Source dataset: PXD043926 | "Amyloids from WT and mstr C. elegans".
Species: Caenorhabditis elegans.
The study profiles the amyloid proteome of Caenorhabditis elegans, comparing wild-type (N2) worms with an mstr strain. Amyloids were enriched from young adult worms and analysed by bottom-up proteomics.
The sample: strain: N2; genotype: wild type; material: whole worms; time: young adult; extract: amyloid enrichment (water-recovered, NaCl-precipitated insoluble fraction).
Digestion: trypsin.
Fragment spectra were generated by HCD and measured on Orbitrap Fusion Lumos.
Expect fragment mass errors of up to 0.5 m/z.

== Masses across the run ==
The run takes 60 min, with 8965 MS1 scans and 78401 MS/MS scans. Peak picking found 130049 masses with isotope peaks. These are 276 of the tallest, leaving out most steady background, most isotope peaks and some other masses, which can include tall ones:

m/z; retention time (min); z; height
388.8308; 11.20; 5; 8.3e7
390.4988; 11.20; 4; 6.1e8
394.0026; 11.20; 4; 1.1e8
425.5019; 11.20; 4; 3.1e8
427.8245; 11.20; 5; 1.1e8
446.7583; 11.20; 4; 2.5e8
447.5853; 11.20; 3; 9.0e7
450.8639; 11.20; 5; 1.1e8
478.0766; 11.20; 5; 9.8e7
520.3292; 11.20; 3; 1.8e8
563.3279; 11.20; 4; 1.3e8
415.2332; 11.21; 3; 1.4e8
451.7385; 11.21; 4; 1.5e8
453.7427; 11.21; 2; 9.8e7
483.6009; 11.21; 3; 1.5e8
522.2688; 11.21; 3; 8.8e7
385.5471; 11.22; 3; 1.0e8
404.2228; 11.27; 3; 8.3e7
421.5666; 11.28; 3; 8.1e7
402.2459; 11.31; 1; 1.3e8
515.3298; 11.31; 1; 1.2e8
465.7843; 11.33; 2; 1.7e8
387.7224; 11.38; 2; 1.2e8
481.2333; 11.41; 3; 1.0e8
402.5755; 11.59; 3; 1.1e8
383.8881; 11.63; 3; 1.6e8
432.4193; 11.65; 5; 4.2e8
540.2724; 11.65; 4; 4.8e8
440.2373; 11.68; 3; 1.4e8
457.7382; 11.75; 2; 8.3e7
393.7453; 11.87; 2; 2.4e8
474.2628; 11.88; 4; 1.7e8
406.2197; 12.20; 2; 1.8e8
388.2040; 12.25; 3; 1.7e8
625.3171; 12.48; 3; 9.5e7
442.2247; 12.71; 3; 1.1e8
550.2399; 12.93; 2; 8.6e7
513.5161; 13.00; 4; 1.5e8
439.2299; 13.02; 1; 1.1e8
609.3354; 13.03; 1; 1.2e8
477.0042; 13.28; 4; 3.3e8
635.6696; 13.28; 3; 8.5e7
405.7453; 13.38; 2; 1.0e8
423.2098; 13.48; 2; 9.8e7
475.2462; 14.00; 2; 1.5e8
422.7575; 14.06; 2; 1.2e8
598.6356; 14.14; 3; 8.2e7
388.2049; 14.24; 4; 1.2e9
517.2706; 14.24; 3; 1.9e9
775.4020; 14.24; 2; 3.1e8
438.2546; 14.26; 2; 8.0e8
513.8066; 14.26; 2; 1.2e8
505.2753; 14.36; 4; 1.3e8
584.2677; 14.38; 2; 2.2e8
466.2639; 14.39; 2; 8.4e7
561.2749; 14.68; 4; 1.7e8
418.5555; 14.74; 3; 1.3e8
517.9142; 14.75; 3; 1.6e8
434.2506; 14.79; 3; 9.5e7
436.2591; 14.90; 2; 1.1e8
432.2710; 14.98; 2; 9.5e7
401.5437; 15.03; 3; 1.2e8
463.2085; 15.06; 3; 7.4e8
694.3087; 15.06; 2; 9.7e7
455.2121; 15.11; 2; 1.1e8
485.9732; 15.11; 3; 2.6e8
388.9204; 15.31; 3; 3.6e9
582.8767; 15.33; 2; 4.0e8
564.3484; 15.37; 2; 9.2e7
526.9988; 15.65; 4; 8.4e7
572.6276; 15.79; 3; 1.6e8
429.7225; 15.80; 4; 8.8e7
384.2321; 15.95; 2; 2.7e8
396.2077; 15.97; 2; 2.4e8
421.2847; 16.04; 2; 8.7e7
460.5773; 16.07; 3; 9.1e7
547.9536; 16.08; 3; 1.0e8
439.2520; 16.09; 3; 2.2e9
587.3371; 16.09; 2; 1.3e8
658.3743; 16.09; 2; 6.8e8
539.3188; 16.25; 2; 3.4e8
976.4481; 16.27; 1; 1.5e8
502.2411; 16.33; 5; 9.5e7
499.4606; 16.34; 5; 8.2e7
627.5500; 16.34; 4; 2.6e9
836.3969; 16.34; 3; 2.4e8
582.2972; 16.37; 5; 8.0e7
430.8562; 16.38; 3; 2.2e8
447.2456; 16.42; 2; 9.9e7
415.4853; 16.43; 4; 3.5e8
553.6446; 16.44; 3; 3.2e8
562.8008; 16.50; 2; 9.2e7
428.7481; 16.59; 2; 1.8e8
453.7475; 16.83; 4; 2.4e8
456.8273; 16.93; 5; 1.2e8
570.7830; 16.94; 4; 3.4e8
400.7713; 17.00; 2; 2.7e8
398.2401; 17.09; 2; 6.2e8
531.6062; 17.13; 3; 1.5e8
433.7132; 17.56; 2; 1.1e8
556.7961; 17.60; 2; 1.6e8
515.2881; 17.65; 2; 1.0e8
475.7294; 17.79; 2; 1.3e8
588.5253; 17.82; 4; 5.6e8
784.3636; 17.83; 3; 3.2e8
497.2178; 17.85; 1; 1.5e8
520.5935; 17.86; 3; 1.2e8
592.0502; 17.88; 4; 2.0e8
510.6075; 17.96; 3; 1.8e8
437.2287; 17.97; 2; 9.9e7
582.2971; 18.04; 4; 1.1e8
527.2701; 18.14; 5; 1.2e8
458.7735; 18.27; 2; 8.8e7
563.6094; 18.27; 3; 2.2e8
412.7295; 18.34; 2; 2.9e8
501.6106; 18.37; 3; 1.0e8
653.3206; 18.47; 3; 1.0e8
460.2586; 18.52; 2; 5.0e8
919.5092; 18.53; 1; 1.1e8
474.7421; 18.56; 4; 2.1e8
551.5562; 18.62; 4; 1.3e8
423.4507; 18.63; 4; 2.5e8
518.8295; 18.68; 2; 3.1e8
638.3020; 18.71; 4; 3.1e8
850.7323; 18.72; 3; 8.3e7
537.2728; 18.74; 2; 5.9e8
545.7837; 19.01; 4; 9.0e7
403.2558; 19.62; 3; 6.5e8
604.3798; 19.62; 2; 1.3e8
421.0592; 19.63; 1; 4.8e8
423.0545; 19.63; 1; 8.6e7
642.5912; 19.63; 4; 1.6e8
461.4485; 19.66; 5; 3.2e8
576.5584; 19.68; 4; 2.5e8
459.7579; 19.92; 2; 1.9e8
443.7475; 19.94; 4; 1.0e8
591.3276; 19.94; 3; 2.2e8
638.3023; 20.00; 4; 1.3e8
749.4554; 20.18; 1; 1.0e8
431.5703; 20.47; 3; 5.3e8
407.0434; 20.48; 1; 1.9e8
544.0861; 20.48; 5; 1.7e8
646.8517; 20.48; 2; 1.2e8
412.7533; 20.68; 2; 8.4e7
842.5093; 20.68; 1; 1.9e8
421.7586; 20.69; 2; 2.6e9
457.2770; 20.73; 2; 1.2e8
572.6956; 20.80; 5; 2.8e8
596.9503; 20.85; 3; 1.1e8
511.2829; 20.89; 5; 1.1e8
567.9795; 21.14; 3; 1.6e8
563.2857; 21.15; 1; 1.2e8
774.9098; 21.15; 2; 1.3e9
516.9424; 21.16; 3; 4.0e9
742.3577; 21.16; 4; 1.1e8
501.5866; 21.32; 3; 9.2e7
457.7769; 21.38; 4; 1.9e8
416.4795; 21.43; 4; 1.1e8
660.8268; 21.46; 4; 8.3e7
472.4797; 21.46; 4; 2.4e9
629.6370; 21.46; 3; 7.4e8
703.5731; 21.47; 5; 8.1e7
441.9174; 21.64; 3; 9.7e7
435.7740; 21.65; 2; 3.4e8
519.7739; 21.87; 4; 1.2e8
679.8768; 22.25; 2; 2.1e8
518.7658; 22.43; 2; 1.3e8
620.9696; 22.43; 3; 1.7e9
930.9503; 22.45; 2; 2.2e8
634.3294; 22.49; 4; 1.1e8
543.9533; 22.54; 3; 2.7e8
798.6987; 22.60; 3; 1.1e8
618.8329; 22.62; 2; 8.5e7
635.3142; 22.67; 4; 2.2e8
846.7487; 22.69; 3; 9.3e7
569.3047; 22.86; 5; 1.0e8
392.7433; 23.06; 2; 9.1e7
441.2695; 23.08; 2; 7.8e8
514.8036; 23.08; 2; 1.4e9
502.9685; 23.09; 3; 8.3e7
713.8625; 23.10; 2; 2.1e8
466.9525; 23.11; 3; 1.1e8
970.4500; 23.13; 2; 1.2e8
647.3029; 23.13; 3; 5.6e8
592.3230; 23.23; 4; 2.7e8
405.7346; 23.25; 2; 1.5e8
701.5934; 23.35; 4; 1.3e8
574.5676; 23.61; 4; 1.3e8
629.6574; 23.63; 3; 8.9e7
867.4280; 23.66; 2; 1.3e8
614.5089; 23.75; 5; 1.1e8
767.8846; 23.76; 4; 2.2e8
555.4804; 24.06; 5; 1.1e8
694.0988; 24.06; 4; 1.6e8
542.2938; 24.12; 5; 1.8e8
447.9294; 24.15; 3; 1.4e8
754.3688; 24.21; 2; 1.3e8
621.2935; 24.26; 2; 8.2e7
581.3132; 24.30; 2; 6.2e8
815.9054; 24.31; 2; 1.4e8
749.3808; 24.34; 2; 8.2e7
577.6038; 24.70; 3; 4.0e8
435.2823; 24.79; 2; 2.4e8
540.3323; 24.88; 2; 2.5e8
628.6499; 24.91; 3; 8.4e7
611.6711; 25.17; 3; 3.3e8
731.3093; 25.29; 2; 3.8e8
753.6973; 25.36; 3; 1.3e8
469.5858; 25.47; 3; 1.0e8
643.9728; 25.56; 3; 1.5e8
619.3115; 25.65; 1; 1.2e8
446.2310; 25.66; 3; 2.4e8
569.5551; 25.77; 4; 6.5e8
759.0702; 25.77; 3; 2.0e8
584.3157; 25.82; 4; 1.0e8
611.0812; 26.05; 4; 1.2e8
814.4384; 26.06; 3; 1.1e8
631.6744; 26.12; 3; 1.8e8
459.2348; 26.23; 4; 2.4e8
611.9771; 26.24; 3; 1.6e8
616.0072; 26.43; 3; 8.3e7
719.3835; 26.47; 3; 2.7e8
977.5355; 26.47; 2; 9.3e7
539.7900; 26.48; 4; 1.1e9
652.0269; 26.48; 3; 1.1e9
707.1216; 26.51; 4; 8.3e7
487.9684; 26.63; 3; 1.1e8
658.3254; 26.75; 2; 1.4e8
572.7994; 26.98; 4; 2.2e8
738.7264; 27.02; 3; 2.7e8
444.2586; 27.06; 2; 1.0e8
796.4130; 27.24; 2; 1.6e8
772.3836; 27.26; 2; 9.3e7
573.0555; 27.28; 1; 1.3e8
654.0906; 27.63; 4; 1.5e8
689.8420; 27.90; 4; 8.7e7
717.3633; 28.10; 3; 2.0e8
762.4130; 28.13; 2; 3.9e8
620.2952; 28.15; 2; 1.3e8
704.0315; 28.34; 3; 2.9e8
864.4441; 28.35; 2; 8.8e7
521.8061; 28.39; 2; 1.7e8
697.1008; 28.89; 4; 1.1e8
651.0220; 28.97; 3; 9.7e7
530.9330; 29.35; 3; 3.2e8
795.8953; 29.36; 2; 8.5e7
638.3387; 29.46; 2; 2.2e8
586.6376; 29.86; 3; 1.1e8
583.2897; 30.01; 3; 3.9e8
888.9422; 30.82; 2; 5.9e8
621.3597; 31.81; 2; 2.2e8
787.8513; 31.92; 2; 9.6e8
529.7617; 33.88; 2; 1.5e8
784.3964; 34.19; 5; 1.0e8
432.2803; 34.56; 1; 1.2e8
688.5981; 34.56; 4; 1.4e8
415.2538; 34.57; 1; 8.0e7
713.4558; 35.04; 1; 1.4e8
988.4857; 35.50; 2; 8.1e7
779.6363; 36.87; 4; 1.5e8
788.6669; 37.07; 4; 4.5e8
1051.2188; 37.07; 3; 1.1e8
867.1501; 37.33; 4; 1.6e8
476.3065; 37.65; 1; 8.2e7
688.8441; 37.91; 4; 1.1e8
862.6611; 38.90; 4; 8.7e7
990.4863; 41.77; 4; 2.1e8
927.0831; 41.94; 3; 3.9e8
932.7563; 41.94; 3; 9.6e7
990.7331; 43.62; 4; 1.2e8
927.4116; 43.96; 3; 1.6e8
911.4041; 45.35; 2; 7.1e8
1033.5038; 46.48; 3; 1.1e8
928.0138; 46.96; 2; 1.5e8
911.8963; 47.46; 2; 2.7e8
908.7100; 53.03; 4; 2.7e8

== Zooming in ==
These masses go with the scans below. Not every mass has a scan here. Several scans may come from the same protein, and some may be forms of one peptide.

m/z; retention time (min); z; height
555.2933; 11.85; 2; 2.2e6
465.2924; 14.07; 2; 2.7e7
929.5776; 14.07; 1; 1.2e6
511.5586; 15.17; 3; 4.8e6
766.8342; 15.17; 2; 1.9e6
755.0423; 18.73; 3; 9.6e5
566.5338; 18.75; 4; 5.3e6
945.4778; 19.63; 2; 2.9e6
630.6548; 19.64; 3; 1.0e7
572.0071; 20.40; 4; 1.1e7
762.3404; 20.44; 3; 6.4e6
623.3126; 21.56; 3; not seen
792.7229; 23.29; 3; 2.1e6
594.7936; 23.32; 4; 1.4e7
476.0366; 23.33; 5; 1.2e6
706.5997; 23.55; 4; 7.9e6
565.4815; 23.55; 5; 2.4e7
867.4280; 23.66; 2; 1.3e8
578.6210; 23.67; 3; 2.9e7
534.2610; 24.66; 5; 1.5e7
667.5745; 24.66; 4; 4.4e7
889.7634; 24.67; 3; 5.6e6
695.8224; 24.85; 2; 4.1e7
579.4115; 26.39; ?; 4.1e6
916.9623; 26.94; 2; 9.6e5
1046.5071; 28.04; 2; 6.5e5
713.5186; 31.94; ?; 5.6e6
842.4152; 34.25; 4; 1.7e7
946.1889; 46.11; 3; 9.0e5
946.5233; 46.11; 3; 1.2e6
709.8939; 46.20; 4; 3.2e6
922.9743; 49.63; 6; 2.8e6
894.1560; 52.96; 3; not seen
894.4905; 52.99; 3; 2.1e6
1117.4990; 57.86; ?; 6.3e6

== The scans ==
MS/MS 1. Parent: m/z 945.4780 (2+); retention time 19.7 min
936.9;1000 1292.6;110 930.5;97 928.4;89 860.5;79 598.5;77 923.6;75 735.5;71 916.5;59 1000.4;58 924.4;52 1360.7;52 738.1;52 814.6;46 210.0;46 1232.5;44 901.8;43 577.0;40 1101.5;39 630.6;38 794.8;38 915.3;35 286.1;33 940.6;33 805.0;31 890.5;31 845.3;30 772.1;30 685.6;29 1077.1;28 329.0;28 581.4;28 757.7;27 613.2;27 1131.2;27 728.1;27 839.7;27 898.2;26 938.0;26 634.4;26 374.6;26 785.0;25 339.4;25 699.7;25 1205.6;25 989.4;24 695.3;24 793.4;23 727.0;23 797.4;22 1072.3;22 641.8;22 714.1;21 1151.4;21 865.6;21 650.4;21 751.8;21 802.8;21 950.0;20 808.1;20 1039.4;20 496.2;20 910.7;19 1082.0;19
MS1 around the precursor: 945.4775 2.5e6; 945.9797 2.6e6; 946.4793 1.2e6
Fragment matches:
890.5 → y7
989.4 → y8 +V
1205.6 → y10 +ES
1292.6 → y11 +S
598.5 → b5
814.6 → b7 +SE
1000.4 → b9 +SV
1101.5 → b10 +T
1232.5 → b11 +M
1360.7 → b12 +Q
286.1 → y2-17
581.4 → b5-17
797.4 → b7-17
936.9 → parent-18^2+
Putative IDs:
* RQLAESESVTMQNLQR (very strong, 99%)
Protein: Paramyosin (unc-15, P10567)

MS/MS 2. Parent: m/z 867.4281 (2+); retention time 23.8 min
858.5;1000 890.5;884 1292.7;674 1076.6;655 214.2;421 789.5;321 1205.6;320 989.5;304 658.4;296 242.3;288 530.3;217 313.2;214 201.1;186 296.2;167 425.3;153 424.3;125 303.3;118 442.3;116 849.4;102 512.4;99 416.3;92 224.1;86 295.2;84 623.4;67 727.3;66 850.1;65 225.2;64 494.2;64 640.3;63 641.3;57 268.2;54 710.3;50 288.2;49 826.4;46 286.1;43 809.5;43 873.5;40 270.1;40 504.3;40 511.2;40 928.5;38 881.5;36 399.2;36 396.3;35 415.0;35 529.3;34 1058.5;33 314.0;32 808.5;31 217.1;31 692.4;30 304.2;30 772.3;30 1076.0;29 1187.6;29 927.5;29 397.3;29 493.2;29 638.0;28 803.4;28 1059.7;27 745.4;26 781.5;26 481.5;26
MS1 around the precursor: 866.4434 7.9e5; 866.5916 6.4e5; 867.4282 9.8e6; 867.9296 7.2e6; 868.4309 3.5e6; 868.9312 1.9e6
Against scan 1, this peptide measures about 156.10 Da lighter. The peaks in common include that scan's y7, y8, y10 and y11. Moved by the same mass: that scan's b5 to 442.3 (b4 here).
Fragment matches:
303.3 → y2 +QR
416.3 → y3 +L
530.3 → y4 +N
789.5 → y6 +MQ
890.5 → y7 +T
989.5 → y8 +V
1076.6 → y9 +S
1205.6 → y10 +E
1292.7 → y11 +S
803.4 → y14^2+ +LAE
242.3 → b2 +QL
313.2 → b3 +A
442.3 → b4 +E
529.3 → b5 +S
745.4 → b7 +ES
286.1 → y2-17
772.3 → y6-17
873.5 → y7-17
224.1 → b2-18
295.2 → b3-18
296.2 → b3-17
424.3 → b4-18
425.3 → b4-17
511.2 → b5-18
826.4 → b8-18
927.5 → b9-18
928.5 → b9-17
214.2 → a2
512.4 → y4-18 or b5-17
658.4 → b6 or y5
858.5 → parent-18^2+
Putative IDs:
* QLAESESVTMQNLQR (very strong, 99%)
Protein: Paramyosin (unc-15, P10567)

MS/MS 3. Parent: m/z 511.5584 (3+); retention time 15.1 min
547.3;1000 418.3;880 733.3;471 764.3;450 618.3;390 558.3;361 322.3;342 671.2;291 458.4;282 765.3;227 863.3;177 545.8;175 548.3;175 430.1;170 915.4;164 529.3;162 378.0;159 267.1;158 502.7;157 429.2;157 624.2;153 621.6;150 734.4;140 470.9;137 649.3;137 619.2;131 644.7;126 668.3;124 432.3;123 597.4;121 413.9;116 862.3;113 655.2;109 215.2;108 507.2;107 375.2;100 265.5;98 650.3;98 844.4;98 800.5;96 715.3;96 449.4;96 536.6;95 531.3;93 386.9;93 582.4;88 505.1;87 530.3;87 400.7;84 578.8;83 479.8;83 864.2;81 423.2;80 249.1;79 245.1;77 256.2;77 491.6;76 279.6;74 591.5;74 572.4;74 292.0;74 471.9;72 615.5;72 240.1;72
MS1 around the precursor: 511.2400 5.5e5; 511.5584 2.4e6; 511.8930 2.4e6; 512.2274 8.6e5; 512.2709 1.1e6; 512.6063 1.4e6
Fragment matches:
418.3 → y4
547.3 → y5 +E
618.3 → y6 +A
733.3 → y7 +D
862.3 → y8 +E
621.6 → y11^2+ +HEL
429.2 → b3 +YQH
215.2 → b3^2+
279.6 → b4^2+ +E
800.5 → b6 +LE
400.7 → b6^2+
915.4 → b7 +D
458.4 → b7^2+
529.3 → y5-18
449.4 → b7-18^2+
558.3 → b9^2+ or b4
548.3 → y5 isotope
619.2 → y6 isotope
734.4 → y7 isotope
Putative IDs:
* YQHELEDAEGRAD (very strong, 99%)
Protein: Paramyosin (unc-15, P10567)

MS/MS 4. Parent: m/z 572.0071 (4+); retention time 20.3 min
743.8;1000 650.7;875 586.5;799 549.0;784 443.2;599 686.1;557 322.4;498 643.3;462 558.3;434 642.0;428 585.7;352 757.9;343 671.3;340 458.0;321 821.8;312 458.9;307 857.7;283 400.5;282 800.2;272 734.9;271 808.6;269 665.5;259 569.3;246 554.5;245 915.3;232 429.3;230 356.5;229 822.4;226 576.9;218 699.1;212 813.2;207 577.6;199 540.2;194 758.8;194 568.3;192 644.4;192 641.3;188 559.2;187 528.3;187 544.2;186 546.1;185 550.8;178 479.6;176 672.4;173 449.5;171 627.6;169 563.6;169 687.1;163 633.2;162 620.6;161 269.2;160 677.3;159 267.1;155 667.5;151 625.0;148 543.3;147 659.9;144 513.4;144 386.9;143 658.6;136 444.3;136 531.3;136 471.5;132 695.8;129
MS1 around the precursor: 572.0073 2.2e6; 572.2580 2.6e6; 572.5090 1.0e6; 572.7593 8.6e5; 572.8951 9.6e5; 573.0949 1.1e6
Fragment matches:
269.2 → y2 +LH
443.2 → y4 +SS
643.3 → y6 +AE
322.4 → y6^2+
585.7 → y11^2+
650.7 → y12^2+ +E
686.1 → y13^2+ +A
743.8 → y14^2+ +D
429.3 → b3 +YQH
671.3 → b5 +EL
915.3 → b7 +ED
757.9 → b13^2+
821.8 → b14^2+ +Q
540.2 → b4-18
558.3 → b4 or b9^2+
576.9 → y16^3+ or y11-18^2+
444.3 → y4 isotope
644.4 → y6 isotope
672.4 → b5 isotope
Putative IDs:
* YQHELEDAEGRADQAESSLH (very strong, 99%)
Protein: Paramyosin (unc-15, P10567)

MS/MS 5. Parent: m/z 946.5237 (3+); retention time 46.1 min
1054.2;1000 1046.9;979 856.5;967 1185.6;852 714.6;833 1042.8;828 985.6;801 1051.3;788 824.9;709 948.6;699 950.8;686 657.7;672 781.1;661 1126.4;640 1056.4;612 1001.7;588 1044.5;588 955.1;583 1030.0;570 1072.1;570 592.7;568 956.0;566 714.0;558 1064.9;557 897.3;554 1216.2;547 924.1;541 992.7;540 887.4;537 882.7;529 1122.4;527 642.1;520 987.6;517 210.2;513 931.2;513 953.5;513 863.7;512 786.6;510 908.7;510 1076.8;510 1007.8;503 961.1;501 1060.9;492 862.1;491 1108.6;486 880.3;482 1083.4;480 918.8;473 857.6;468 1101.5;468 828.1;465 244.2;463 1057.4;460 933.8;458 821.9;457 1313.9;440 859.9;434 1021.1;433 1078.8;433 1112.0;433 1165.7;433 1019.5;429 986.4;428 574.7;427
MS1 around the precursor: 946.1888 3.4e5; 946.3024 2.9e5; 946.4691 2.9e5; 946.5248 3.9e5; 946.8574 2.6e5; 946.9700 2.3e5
Fragment matches:
856.5 → y9
985.6 → y10 +E
1056.4 → y11 +A
1185.6 → y12 +E
657.7 → y13^2+ +Q
714.0 → y14^2+ +I
857.6 → y9 isotope
986.4 → y10 isotope
1057.4 → y11 isotope
Putative IDs:
* SLEEQVKQLQVQIQEAEAAALLGGKR at M+1 (weak, 60%)
Protein: Paramyosin (unc-15, P10567), if the peptide is right

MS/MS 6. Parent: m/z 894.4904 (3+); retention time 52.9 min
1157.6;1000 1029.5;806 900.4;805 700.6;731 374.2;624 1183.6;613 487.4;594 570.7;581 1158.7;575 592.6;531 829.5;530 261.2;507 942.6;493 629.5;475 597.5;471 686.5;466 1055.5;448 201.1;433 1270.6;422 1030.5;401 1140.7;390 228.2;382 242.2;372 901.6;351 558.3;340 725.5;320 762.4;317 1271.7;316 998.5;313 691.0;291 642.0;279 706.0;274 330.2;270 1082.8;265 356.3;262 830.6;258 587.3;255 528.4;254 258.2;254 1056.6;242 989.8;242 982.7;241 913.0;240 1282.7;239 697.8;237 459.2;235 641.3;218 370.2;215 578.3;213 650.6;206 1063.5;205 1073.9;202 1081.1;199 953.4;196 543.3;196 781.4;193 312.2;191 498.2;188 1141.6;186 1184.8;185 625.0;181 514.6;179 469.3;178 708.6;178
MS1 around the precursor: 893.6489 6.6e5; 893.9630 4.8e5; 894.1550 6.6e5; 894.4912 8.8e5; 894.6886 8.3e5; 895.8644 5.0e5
Fragment matches:
261.2 → y3 +GGK
374.2 → y4 +L
487.4 → y5 +L
558.3 → y6 +A
629.5 → y7 +A
700.6 → y8 +A
829.5 → y9 +E
900.4 → y10 +A
1029.5 → y11 +E
1157.6 → y12 +Q
1270.6 → y13 +I
998.5 → y19^2+
201.1 → b2 +SL
330.2 → b3 +E
459.2 → b4 +E
587.3 → b5 +Q
686.5 → b6 +V
942.6 → b8 +KQ
1055.5 → b9 +L
528.4 → b9^2+
1183.6 → b10 +Q
592.6 → b10^2+
1282.7 → b11 +V
642.0 → b11^2+
706.0 → b12^2+ +Q
762.4 → b13^2+ +I
356.3 → y4-18
469.3 → y5-18
691.0 → y14-18^2+
312.2 → b3-18
830.6 → y9 isotope
901.6 → y10 isotope
1030.5 → y11 isotope
1056.6 → b9 isotope
1158.7 → y12 isotope
1184.8 → b10 isotope
1271.7 → y13 isotope
Putative IDs:
* SLEEQVKQLQVQIQEAEAAALLGGK at M+1 (very strong, 99%)
Protein: Paramyosin (unc-15, P10567)

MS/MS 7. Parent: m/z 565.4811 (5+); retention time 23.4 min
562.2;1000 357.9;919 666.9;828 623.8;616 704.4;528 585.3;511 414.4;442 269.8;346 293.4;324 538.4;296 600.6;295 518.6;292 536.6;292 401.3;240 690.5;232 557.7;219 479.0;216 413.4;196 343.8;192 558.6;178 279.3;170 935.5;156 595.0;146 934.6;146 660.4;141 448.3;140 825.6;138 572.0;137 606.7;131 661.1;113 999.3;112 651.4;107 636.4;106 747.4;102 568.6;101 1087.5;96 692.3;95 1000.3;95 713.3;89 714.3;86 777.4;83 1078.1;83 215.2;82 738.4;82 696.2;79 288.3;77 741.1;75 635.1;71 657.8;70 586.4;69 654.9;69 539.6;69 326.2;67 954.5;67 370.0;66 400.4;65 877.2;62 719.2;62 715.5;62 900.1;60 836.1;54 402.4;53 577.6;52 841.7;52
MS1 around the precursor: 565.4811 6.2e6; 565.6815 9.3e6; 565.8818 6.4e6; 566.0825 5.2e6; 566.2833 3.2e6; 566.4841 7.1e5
Fragment matches:
288.3 → y2 +IR
401.3 → y3 +L
538.4 → y4 +H
269.8 → y4^2+
651.4 → y5 +L
326.2 → y5^2+
738.4 → y6 +S
370.0 → y6^2+
825.6 → y7 +S
413.4 → y7^2+
954.5 → y8 +E
577.6 → y10^2+ +QA
635.1 → y11^2+ +D
518.6 → y14^3+ +GRA
841.7 → y15^2+ +E
877.2 → y16^2+ +A
934.6 → y17^2+ +D
999.3 → y18^2+ +E
704.4 → y19^3+ +L
747.4 → y20^3+ +E
448.3 → b3 +RYQ
585.3 → b4 +H
293.4 → b4^2+
357.9 → b5^2+ +E
414.4 → b6^2+ +L
479.0 → b7^2+ +E
536.6 → b8^2+ +D
572.0 → b9^2+ +A
636.4 → b10^2+ +E
836.1 → b14^2+
900.1 → b15^2+ +Q
600.6 → b15^3+
935.5 → b16^2+ +A
1087.5 → b19^2+ +ESS
1078.1 → b19-18^2+
562.2 → parent-18^5+
402.4 → y3 isotope
539.6 → y4 isotope
586.4 → b4 isotope
Putative IDs:
* RYQHELEDAEGRADQAESSLHLIR (very strong, 99%)
Protein: Paramyosin (unc-15, P10567)

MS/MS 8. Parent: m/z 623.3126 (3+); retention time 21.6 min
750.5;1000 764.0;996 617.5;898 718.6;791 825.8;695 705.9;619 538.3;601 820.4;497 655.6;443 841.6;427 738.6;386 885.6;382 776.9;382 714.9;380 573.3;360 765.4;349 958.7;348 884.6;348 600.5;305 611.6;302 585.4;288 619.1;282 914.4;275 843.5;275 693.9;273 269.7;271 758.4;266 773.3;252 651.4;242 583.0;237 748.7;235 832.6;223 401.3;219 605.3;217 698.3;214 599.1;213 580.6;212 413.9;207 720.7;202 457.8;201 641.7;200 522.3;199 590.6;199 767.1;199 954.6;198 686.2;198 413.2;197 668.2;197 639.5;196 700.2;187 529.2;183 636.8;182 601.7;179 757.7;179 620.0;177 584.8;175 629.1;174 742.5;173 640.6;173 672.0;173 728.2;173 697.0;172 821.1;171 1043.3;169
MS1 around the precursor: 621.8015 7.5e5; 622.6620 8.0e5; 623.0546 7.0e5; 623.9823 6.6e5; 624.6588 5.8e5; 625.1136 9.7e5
Compared with scan 7, the neutral mass is about 955.45 Da lighter. The peaks in common include scan 7's y3, y4, y5, y6, y7, y8 and y15^2+. Shifted by that mass, divided by the ion's charge: that scan's b16^2+ to 457.8 (b9^2+ here).
Fragment matches:
401.3 → y3 +LIR
538.3 → y4 +H
651.4 → y5 +L
738.6 → y6 +S
825.8 → y7 +S
954.6 → y8 +E
748.7 → y13^2+
776.9 → y14^2+ +G
841.6 → y15^2+ +E
585.4 → y16^3+ +A
529.2 → b5
843.5 → b8 +ADQ
914.4 → b9 +A
457.8 → b9^2+
698.3 → b7-17
600.5 → b6 or b12-18^2+
617.5 → parent-18^3+
Putative IDs:
* DAEGRADQAESSLHLIR (very strong, 99%)
Protein: Paramyosin (unc-15, P10567)

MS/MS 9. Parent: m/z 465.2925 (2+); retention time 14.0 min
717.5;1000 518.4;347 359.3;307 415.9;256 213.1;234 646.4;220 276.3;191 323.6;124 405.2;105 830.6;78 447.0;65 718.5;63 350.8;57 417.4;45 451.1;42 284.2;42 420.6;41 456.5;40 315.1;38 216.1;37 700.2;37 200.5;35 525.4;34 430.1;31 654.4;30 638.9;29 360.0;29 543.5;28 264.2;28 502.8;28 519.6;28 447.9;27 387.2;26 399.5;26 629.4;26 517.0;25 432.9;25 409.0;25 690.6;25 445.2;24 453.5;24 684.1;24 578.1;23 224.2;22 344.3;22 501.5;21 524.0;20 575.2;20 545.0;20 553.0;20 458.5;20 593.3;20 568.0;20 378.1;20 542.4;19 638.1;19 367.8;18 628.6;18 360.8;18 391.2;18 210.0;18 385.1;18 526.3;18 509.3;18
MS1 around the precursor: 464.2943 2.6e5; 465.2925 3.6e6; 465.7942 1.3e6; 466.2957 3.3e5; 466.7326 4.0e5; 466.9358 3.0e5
Fragment matches:
276.3 → y2 +TR
405.2 → y3 +E
518.4 → y4 +L
646.4 → y5 +K
323.6 → y5^2+
717.5 → y6 +A
359.3 → y6^2+
830.6 → y7 +I
415.9 → y7^2+
213.1 → b2 +VI
284.2 → b3 +A
525.4 → b5 +KL
654.4 → b6 +E
387.2 → y3-18
629.4 → y5-17
519.6 → y4 isotope
718.5 → y6 isotope
Putative IDs:
* VIAKLETR (very strong, 99%)
Protein: Paramyosin (unc-15, P10567)

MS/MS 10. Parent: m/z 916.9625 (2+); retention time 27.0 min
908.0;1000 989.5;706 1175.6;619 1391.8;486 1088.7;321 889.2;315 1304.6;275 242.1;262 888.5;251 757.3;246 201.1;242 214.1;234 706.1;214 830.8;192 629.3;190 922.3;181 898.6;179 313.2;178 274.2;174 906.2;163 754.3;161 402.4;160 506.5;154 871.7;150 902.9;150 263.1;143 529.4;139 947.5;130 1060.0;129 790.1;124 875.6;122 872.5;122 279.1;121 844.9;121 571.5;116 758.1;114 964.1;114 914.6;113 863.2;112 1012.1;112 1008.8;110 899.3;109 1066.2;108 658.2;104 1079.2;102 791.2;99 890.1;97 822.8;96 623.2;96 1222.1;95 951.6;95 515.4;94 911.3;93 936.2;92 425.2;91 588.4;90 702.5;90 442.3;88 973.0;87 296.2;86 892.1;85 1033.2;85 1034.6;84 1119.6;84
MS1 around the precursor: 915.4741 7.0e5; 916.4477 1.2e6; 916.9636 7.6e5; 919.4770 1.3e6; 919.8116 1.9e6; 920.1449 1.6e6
Against scan 2, the neutral mass is about 99.07 Da heavier. The peaks in common include that scan's b2, b3, b4 and b5. Shifted by that mass: that scan's y2 to 402.4 (y3 here), y3 to 515.4 (y4 here), y4 to 629.3 (y5 here), y6 to 888.5 (y7 here), y7 to 989.5 (y8 here).
Fragment matches:
274.2 → y2 +RV
402.4 → y3 +Q
515.4 → y4 +L
629.3 → y5 +N
757.3 → y6 +Q
888.5 → y7 +M
989.5 → y8 +T
1088.7 → y9 +V
1175.6 → y10 +S
588.4 → y10^2+
1304.6 → y11 +E
1391.8 → y12 +S
242.1 → b2 +QL
313.2 → b3 +A
442.3 → b4 +E
529.4 → b5 +S
658.2 → b6 +E
296.2 → b3-17
425.2 → b4-17
214.1 → a2
908.0 → parent-18^2+
758.1 → y6 isotope
Putative IDs:
* QLAESESVTMQNLQRV (very strong, 99%)
Protein: Paramyosin (unc-15, P10567)

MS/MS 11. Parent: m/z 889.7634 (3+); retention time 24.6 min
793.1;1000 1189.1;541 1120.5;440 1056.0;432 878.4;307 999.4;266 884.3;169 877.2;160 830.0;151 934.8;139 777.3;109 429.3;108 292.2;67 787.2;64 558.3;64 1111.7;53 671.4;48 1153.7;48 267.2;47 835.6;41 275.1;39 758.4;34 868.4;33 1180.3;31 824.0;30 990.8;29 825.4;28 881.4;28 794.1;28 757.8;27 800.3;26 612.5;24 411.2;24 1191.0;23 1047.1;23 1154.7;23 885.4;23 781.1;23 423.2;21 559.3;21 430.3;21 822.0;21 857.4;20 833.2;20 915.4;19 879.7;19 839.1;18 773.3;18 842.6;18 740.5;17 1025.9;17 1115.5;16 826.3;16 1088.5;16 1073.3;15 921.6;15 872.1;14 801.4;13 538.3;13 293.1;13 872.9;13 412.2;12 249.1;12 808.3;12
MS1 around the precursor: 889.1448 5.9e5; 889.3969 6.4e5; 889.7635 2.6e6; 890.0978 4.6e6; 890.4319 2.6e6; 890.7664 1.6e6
Compared with scan 7, this peptide measures about 156.10 Da lighter. Shared peaks include that scan's y7, y16^2+, y17^2+ and y18^2+. Shifted by that mass, divided by the ion's charge: that scan's b3 to 292.2 (b2 here), b4 to 429.3 (b3 here), b14^2+ to 757.8 (b13^2+ here), b15^2+ to 822.0 (b14^2+ here).
Fragment matches:
825.4 → y7
1153.7 → y10 +QAE
777.3 → y14^2+
877.2 → y16^2+ +AE
934.8 → y17^2+ +D
999.4 → y18^2+ +E
1056.0 → y19^2+ +L
1120.5 → y20^2+ +E
793.1 → y21^3+ +H
292.2 → b2 +YQ
429.3 → b3 +H
558.3 → b4 +E
671.4 → b5 +L
800.3 → b6 +E
757.8 → b13^2+
822.0 → b14^2+ +Q
275.1 → b2-17
411.2 → b3-18
430.3 → b3 isotope
559.3 → b4 isotope
801.4 → b6 isotope
826.3 → y7 isotope
1154.7 → y10 isotope
Putative IDs:
* YQHELEDAEGRADQAESSLHLIR (very strong, 99%)
Protein: Paramyosin (unc-15, P10567)

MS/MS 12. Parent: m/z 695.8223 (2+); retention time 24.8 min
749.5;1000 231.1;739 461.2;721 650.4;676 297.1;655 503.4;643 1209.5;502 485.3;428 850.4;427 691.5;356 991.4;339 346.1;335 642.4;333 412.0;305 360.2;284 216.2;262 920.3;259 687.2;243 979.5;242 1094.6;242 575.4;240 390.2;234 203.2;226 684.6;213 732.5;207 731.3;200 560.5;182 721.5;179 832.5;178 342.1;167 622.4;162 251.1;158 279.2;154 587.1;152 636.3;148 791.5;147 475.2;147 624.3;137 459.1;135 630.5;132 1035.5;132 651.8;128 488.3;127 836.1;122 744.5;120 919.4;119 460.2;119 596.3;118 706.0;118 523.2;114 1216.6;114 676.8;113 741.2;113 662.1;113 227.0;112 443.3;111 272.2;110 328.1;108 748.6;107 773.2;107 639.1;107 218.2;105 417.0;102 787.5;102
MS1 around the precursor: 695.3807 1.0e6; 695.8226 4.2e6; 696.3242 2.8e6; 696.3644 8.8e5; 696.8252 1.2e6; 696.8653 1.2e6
Fragment matches:
297.1 → y2 +DY
412.0 → y3 +D
642.4 → y5 +TE
741.2 → y6 +V
1216.6 → y10
390.2 → b4
503.4 → b5 +I
650.4 → b6 +F
749.5 → b7 +V
850.4 → b8 +T
979.5 → b9 +E
1094.6 → b10 +D
1209.5 → b11 +D
279.2 → y2-18
523.2 → y4-18
624.3 → y5-18
485.3 → b5-18
731.3 → b7-18
832.5 → b8-18
475.2 → a5
687.2 → parent-18^2+
Putative IDs:
* SSSKIFVTEDDY (very strong, 99%)
Protein: Paramyosin (unc-15, P10567)

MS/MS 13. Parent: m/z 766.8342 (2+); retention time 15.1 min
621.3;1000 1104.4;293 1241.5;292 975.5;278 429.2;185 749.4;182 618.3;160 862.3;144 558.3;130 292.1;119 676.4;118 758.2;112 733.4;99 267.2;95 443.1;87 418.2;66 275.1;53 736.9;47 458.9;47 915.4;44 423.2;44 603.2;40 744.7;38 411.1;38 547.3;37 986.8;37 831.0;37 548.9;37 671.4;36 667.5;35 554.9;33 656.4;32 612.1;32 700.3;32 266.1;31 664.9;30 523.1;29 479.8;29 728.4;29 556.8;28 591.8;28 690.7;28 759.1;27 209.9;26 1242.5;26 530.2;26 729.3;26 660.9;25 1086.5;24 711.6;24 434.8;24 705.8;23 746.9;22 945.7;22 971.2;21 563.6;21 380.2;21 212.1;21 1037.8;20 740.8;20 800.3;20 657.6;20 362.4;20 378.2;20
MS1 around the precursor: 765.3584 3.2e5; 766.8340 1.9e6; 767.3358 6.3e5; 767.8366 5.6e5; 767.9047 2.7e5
Same neutral mass as scan 3, in a different charge state and at about the same time. Recurring here: scan 3's b6, b7, y4, y5, y6, y7, y8 and y11^2+.
Fragment matches:
418.2 → y4
547.3 → y5 +E
618.3 → y6 +A
733.4 → y7 +D
862.3 → y8 +E
975.5 → y9 +L
1104.4 → y10 +E
1241.5 → y11 +H
621.3 → y11^2+
292.1 → b2 +YQ
429.2 → b3 +H
558.3 → b4 +E
671.4 → b5 +L
800.3 → b6 +E
915.4 → b7 +D
1086.5 → y10-18
676.4 → y12-18^2+
275.1 → b2-17
758.2 → parent-18^2+
1242.5 → y11 isotope
Putative IDs:
* YQHELEDAEGRAD (very strong, 99%)
Protein: Paramyosin (unc-15, P10567)

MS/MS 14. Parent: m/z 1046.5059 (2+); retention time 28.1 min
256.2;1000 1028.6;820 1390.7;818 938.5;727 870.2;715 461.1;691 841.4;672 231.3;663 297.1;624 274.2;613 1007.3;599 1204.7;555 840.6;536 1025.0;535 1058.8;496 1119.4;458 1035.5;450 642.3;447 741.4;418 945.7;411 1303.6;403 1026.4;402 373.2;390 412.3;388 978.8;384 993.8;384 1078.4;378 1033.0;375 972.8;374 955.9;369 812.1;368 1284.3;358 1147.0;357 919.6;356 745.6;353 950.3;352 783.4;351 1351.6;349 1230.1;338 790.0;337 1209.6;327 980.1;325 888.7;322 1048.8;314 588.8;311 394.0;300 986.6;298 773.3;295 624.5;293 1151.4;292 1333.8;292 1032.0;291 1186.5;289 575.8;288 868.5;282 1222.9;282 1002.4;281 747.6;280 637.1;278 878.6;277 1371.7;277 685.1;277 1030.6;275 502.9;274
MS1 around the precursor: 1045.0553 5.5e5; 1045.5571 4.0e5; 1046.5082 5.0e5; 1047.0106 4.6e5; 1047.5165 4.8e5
Against scan 12, this peptide measures about 701.37 Da heavier. Shared peaks include scan 12's y2, y3, y5 and y6. Shifted by that mass: scan 12's b5 to 1204.7 (b12 here).
Fragment matches:
297.1 → y2 +DY
412.3 → y3 +D
642.3 → y5 +TE
741.4 → y6 +V
1303.6 → y11
1390.7 → y12 +S
274.2 → b3 +SSV
373.2 → b4 +V
1204.7 → b12
256.2 → b3-18
1333.8 → b13-18
Putative IDs:
* SSVVTGK[Carbamyl]SSSKIFVTEDDY (strong, 90%)
Protein: Paramyosin (unc-15, P10567)

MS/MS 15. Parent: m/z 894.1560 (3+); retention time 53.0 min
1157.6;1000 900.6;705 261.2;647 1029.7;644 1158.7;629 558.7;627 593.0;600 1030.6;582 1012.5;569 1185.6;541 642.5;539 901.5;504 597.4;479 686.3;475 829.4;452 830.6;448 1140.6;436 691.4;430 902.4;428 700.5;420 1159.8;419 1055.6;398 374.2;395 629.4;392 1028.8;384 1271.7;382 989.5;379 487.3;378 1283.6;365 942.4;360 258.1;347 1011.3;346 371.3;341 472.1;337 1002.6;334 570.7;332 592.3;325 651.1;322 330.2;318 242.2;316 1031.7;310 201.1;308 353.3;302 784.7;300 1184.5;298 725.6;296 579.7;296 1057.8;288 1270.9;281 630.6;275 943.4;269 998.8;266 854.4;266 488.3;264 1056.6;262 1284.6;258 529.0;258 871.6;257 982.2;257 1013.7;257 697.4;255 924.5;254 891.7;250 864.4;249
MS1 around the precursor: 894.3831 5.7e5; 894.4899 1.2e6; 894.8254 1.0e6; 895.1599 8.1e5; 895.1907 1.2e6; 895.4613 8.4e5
Fragment matches:
261.2 → y3 +GGK
374.2 → y4 +L
487.3 → y5 +L
629.4 → y7 +AA
700.5 → y8 +A
829.4 → y9 +E
900.6 → y10 +A
1029.7 → y11 +E
1157.6 → y12 +Q
579.7 → y12^2+
784.7 → y22^3+
201.1 → b2 +SL
330.2 → b3 +E
686.3 → b6 +EQV
942.4 → b8 +KQ
1055.6 → b9 +L
924.5 → b8-18
982.2 → b17-18^2+
697.4 → b12-17^2+ or b12-18^2+
901.5 → y10 isotope
943.4 → b8 isotope
1056.6 → b9 isotope
1158.7 → y12 isotope
Putative IDs:
* SLEEQVKQLQVQIQEAEAAALLGGK (very strong, 99%)
Protein: Paramyosin (unc-15, P10567)

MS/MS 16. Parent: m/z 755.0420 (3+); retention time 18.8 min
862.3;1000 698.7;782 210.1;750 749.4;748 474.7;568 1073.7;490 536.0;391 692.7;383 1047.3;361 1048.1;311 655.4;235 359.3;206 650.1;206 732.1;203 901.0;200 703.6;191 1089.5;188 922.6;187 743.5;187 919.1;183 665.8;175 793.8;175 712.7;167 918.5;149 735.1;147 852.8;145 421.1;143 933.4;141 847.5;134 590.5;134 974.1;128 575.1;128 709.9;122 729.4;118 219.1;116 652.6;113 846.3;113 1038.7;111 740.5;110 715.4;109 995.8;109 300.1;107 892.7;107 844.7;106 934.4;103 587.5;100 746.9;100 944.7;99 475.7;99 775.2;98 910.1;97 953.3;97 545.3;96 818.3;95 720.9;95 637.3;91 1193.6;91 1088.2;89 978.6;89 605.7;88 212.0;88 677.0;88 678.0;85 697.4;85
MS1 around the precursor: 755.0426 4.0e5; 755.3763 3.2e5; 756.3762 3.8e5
Fragment matches:
359.3 → y3 +ALR
587.5 → y5 +ID
715.4 → y6 +K
846.3 → y7 +M
933.4 → y8 +S
536.0 → y9^2+ +H
793.8 → y13^2+
862.3 → y14^2+ +H
1047.3 → y17^2+ +EQL
698.7 → y17^3+
300.1 → b3 +AVE
1193.6 → b10
665.8 → b11^2+ +H
775.2 → b13^2+ +SM
953.3 → b16^2+ +KID
655.4 → y11-18^2+ or y16^3+
697.4 → y6-18 or b18^3+
918.5 → y15^2+ or b8-18
749.4 → parent-18^3+
934.4 → y8 isotope
Putative IDs:
* AVEQLHEEQEHSMKIDALR (very strong, 99%)
Protein: Paramyosin (unc-15, P10567)

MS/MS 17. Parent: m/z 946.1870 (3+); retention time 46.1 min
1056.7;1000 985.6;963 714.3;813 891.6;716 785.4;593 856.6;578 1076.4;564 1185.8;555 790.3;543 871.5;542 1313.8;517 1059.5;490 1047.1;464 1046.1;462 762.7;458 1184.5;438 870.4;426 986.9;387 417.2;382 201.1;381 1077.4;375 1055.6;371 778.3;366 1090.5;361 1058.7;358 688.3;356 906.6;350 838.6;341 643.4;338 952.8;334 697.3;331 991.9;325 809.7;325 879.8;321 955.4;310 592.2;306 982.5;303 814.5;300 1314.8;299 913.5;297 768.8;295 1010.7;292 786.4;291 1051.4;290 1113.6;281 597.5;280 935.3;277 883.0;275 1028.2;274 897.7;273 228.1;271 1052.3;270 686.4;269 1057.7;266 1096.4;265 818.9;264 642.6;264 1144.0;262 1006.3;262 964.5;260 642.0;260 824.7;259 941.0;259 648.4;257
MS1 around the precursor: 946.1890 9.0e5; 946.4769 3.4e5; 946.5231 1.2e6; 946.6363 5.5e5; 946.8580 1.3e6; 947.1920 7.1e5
Against scan 15, the neutral mass is about 156.09 Da heavier. Recurring here: that scan's b2, b6 and b9. Shifted by that mass: scan 15's y3 to 417.2 (y4 here), y5 to 643.4 (y6 here), y7 to 785.4 (y8 here), y8 to 856.6 (y9 here), y9 to 985.6 (y10 here).
Fragment matches:
417.2 → y4
643.4 → y6 +LL
785.4 → y8 +AA
856.6 → y9 +A
985.6 → y10 +E
1056.7 → y11 +A
1185.8 → y12 +E
1313.8 → y13 +Q
778.3 → y15^2+ +QI
1076.4 → y20^2+
879.8 → y24^3+
201.1 → b2 +SL
686.4 → b6
814.5 → b7 +K
1055.6 → b9 +QL
642.0 → b11^2+ +QV
762.7 → b13^2+ +QI
648.4 → y13-18^2+
714.3 → y14^2+ or y7
818.9 → y16-17^2+ or y16-18^2+
786.4 → y8 isotope
1057.7 → y11 isotope
1314.8 → y13 isotope
Putative IDs:
* SLEEQVKQLQVQIQEAEAAALLGGKR (very strong, 99%)
Protein: Paramyosin (unc-15, P10567)

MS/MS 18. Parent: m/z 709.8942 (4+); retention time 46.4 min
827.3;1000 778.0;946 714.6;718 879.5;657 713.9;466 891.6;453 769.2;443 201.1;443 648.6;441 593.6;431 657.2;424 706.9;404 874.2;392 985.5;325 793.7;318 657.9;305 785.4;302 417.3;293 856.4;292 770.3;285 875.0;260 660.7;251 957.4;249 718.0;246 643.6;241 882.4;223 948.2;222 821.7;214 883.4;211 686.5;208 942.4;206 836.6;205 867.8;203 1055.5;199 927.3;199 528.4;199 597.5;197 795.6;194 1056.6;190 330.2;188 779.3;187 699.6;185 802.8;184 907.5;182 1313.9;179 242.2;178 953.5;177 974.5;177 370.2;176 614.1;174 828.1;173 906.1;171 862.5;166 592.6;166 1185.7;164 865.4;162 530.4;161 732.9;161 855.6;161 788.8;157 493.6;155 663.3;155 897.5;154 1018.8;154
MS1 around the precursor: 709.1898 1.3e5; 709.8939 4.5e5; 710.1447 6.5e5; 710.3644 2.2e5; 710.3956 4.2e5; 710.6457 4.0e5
The same neutral mass as scan 17, in a different charge state and at about the same time. The peaks in common include that scan's y6, y8, y9, y10, y12, y13, y15^2+ and y24^3+.
Fragment matches:
417.3 → y4
530.4 → y5 +L
643.6 → y6 +L
714.6 → y7 +A
785.4 → y8 +A
856.4 → y9 +A
985.5 → y10 +E
493.6 → y10^2+
1185.7 → y12 +EA
593.6 → y12^2+
1313.9 → y13 +Q
657.2 → y13^2+
713.9 → y14^2+ +I
778.0 → y15^2+ +Q
827.3 → y16^2+ +V
891.6 → y17^2+ +Q
948.2 → y18^2+ +L
718.0 → y20^3+ +KQ
793.7 → y22^3+ +QV
836.6 → y23^3+ +E
879.5 → y24^3+ +E
201.1 → b2 +SL
330.2 → b3 +E
942.4 → b8
1055.5 → b9 +L
528.4 → b9^2+
592.6 → b10^2+ +Q
Putative IDs:
* SLEEQVKQLQVQIQEAEAAALLGGKR (very strong, 99%)
Protein: Paramyosin (unc-15, P10567)

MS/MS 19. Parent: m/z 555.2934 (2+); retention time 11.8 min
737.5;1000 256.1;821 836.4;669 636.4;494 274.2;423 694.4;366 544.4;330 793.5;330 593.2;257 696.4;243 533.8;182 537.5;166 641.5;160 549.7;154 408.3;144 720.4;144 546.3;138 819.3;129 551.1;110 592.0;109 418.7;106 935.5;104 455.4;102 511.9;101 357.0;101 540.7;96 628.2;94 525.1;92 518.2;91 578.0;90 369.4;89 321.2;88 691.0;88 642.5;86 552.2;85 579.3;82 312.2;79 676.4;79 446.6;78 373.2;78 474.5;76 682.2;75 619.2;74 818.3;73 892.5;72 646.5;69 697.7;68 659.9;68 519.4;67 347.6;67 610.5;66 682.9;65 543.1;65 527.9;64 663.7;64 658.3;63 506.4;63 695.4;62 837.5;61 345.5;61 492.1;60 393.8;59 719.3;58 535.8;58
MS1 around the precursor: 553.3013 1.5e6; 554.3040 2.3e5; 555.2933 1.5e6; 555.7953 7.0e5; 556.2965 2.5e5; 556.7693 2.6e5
Against scan 14, the neutral mass is about 982.42 Da lighter. Shared peaks include scan 14's b3 and b4. Shifted by that mass: that scan's y11 to 321.2 (y3 here), y12 to 408.3 (y4 here).
Fragment matches:
321.2 → y3 +SSK
408.3 → y4 +S
579.3 → y5 +K[Carbamyl]
636.4 → y6 +G
737.5 → y7 +T
369.4 → y7^2+
836.4 → y8 +V
418.7 → y8^2+
935.5 → y9 +V
511.9 → y10^2+ +S
274.2 → b3 +SSV
373.2 → b4 +V
474.5 → b5 +T
719.3 → y7-18
720.4 → y7-17
256.1 → b3-18
546.3 → parent-18^2+
837.5 → y8 isotope
Putative IDs:
* SSVVTGK[Carbamyl]SSSK (strong, 85%)
Protein: Paramyosin (unc-15, P10567)

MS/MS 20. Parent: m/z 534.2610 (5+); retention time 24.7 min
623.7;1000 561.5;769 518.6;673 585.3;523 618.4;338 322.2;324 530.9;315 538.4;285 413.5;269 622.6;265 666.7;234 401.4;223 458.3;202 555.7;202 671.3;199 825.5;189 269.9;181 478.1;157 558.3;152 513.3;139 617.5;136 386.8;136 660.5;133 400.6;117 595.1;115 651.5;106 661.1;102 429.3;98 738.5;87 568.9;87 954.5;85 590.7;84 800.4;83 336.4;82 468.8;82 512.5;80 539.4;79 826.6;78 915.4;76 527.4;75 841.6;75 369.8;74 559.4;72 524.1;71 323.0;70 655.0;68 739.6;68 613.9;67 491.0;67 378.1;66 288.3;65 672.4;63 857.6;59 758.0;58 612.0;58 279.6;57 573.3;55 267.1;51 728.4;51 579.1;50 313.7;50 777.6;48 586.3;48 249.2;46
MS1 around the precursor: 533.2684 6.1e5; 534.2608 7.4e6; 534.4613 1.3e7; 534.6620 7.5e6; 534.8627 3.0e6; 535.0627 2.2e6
Same neutral mass as scan 11, at another charge and at about the same time. Shared peaks include that scan's b3, b4, b5, b6, b13^2+ and y7.
Fragment matches:
288.3 → y2 +IR
401.4 → y3 +L
538.4 → y4 +H
269.9 → y4^2+
651.5 → y5 +L
738.5 → y6 +S
369.8 → y6^2+
825.5 → y7 +S
413.5 → y7^2+
954.5 → y8 +E
478.1 → y8^2+
513.3 → y9^2+ +A
518.6 → y14^3+
841.6 → y15^2+ +E
561.5 → y15^3+
585.3 → y16^3+ +A
623.7 → y17^3+ +D
666.7 → y18^3+ +E
429.3 → b3 +YQH
558.3 → b4 +E
671.3 → b5 +L
336.4 → b5^2+
800.4 → b6 +E
915.4 → b7 +D
458.3 → b7^2+
758.0 → b13^2+
857.6 → b15^2+ +QA
530.9 → parent-18^5+
539.4 → y4 isotope
559.4 → b4 isotope
672.4 → b5 isotope
826.6 → y7 isotope
Putative IDs:
* YQHELEDAEGRADQAESSLHLIR (very strong, 99%)
Protein: Paramyosin (unc-15, P10567)

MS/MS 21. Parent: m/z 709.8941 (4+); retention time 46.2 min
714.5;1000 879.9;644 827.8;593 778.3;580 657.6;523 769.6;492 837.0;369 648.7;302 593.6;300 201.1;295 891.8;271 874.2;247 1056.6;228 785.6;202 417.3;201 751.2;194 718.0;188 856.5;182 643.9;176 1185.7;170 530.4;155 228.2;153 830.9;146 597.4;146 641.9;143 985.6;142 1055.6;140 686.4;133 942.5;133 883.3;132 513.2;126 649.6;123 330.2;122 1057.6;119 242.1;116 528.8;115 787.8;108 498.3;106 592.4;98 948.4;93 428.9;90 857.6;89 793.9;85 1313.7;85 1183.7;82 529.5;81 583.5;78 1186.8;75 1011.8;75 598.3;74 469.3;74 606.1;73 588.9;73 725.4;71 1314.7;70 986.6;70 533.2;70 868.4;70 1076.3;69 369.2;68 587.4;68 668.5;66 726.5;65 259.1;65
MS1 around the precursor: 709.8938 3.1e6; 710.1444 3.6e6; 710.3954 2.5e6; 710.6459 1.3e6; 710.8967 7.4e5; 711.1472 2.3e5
Same precursor as scan 18 and at about the same time. Recurring here: that scan's y12^2+, y13, y13^2+, y15^2+, y17^2+, y18^2+, y20^3+ and y24^3+.
Fragment matches:
417.3 → y4
530.4 → y5 +L
714.5 → y7 +AL
785.6 → y8 +A
856.5 → y9 +A
428.9 → y9^2+
985.6 → y10 +E
1056.6 → y11 +A
1185.7 → y12 +E
593.6 → y12^2+
1313.7 → y13 +Q
657.6 → y13^2+
778.3 → y15^2+ +QI
827.8 → y16^2+ +V
891.8 → y17^2+ +Q
948.4 → y18^2+ +L
1076.3 → y20^2+ +KQ
718.0 → y20^3+
751.2 → y21^3+ +V
879.9 → y24^3+ +EEQ
201.1 → b2 +SL
330.2 → b3 +E
587.4 → b5 +EQ
686.4 → b6 +V
942.5 → b8 +KQ
1055.6 → b9 +L
1183.7 → b10 +Q
592.4 → b10^2+
641.9 → b11^2+ +V
668.5 → b6-18
857.6 → y9 isotope
986.6 → y10 isotope
1057.6 → y11 isotope
1186.8 → y12 isotope
1314.7 → y13 isotope
Putative IDs:
* SLEEQVKQLQVQIQEAEAAALLGGKR (very strong, 99%)
Protein: Paramyosin (unc-15, P10567)

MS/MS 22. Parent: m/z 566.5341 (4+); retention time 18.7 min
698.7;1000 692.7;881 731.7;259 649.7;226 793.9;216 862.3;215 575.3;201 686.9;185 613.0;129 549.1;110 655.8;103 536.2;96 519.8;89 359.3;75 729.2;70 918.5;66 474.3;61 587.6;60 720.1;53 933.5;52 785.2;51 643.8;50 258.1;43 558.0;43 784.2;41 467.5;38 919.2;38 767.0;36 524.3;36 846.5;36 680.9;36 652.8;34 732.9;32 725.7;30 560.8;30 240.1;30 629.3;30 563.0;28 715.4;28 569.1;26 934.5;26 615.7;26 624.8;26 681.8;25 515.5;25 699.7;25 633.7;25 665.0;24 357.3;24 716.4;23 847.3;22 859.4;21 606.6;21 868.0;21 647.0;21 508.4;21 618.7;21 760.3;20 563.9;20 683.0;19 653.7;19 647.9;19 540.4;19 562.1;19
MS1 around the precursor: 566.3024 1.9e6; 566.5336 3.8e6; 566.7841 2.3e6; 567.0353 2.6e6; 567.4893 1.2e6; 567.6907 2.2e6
Same neutral mass as scan 16, in a different charge state and at about the same time. Recurring here: scan 16's y3, y6, y7, y8, y9^2+, y13^2+, y14^2+ and y17^3+.
Fragment matches:
359.3 → y3 +ALR
474.3 → y4 +D
715.4 → y6 +KI
846.5 → y7 +M
933.5 → y8 +S
536.2 → y9^2+ +H
793.9 → y13^2+
862.3 → y14^2+ +H
575.3 → y14^3+
613.0 → y15^3+ +L
698.7 → y17^3+ +EQ
731.7 → y18^3+ +V
692.7 → y17-18^3+
649.7 → y16-18^3+ or y16-17^3+
847.3 → y7 isotope
934.5 → y8 isotope
Putative IDs:
* AVEQLHEEQEHSMKIDALR (very strong, 99%)
Protein: Paramyosin (unc-15, P10567)

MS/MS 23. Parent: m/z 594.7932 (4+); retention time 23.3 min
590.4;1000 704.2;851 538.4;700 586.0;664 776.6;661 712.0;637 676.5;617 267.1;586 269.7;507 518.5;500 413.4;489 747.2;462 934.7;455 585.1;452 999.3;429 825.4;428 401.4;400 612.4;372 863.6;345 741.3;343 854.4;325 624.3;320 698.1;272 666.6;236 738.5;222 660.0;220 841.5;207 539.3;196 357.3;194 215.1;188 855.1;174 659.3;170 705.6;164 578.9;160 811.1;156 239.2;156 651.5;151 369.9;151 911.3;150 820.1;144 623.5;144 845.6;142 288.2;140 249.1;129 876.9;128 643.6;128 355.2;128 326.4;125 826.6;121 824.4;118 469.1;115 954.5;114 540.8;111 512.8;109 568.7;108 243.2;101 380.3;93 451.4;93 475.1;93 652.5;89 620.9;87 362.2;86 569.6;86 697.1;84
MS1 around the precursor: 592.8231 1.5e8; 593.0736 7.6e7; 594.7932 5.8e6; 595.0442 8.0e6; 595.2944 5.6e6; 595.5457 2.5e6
Relative to scan 11, the neutral mass is about 291.12 Da lighter. Recurring here: scan 11's y7, y16^2+, y17^2+ and y18^2+. Moved by the same mass, divided by the ion's charge: scan 11's b4 to 267.1 (b2 here), b5 to 380.3 (b3 here), b13^2+ to 612.4 (b11^2+ here), b14^2+ to 676.5 (b12^2+ here).
Fragment matches:
288.2 → y2 +IR
401.4 → y3 +L
538.4 → y4 +H
269.7 → y4^2+
651.5 → y5 +L
326.4 → y5^2+
738.5 → y6 +S
369.9 → y6^2+
825.4 → y7 +S
954.5 → y8 +E
841.5 → y15^2+
876.9 → y16^2+ +A
585.1 → y16^3+
934.7 → y17^2+ +D
999.3 → y18^2+ +E
704.2 → y19^3+ +L
747.2 → y20^3+ +E
267.1 → b2 +HE
380.3 → b3 +L
624.3 → b5 +ED
824.4 → b7 +AE
612.4 → b11^2+
676.5 → b12^2+ +Q
712.0 → b13^2+ +A
776.6 → b14^2+ +E
820.1 → b15^2+ +S
863.6 → b16^2+ +S
249.1 → b2-18
362.2 → b3-18
239.2 → a2
590.4 → parent-18^4+
539.3 → y4 isotope
Putative IDs:
* HELEDAEGRADQAESSLHLIR (very strong, 99%)
Protein: Paramyosin (unc-15, P10567)

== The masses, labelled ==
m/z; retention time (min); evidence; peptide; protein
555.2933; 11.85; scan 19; SSVVTGK[Carbamyl]SSSK; unc-15
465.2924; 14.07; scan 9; VIAKLETR; unc-15
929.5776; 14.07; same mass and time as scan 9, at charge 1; VIAKLETR; unc-15
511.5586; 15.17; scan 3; YQHELEDAEGRAD; unc-15
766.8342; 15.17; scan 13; YQHELEDAEGRAD; unc-15
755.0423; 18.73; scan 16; AVEQLHEEQEHSMKIDALR; unc-15
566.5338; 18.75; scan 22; AVEQLHEEQEHSMKIDALR; unc-15
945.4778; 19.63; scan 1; RQLAESESVTMQNLQR; unc-15
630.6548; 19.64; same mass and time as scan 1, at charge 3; RQLAESESVTMQNLQR; unc-15
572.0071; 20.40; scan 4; YQHELEDAEGRADQAESSLH; unc-15
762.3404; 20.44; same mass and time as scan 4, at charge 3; YQHELEDAEGRADQAESSLH; unc-15
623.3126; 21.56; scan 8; DAEGRADQAESSLHLIR; unc-15
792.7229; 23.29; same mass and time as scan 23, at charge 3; HELEDAEGRADQAESSLHLIR; unc-15
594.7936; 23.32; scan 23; HELEDAEGRADQAESSLHLIR; unc-15
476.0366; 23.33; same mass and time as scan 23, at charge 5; HELEDAEGRADQAESSLHLIR; unc-15
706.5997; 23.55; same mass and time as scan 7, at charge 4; RYQHELEDAEGRADQAESSLHLIR; unc-15
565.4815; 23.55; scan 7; RYQHELEDAEGRADQAESSLHLIR; unc-15
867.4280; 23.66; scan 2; QLAESESVTMQNLQR; unc-15
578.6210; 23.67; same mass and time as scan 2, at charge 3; QLAESESVTMQNLQR; unc-15
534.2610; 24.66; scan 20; YQHELEDAEGRADQAESSLHLIR; unc-15
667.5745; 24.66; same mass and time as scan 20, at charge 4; YQHELEDAEGRADQAESSLHLIR; unc-15
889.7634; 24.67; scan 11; YQHELEDAEGRADQAESSLHLIR; unc-15
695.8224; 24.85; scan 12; SSSKIFVTEDDY; unc-15
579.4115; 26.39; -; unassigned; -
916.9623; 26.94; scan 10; QLAESESVTMQNLQRV; unc-15
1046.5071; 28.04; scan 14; SSVVTGK[Carbamyl]SSSKIFVTEDDY; unc-15
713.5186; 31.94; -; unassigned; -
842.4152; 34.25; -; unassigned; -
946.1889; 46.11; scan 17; SLEEQVKQLQVQIQEAEAAALLGGKR; unc-15
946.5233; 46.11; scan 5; SLEEQVKQLQVQIQEAEAAALLGGKR at M+1 (uncertain); unc-15, if the peptide is right
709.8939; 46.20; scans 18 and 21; SLEEQVKQLQVQIQEAEAAALLGGKR; unc-15
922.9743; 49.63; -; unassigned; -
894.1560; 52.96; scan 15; SLEEQVKQLQVQIQEAEAAALLGGK; unc-15
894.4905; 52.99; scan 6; SLEEQVKQLQVQIQEAEAAALLGGK at M+1; unc-15
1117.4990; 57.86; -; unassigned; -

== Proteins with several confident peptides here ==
- Scans 1, 2, 3, 4, 6, 7, 8, 9, 10, 11, 12, 13, 14, 15, 16, 17, 18, 19, 20, 21, 22 and 23: 16 peptides of Paramyosin (unc-15, P10567). These scans cover residues 693-711, 713-746, 808-824, 826-849 and 854-872 of its 872 residues. Scan 5 may belong here too.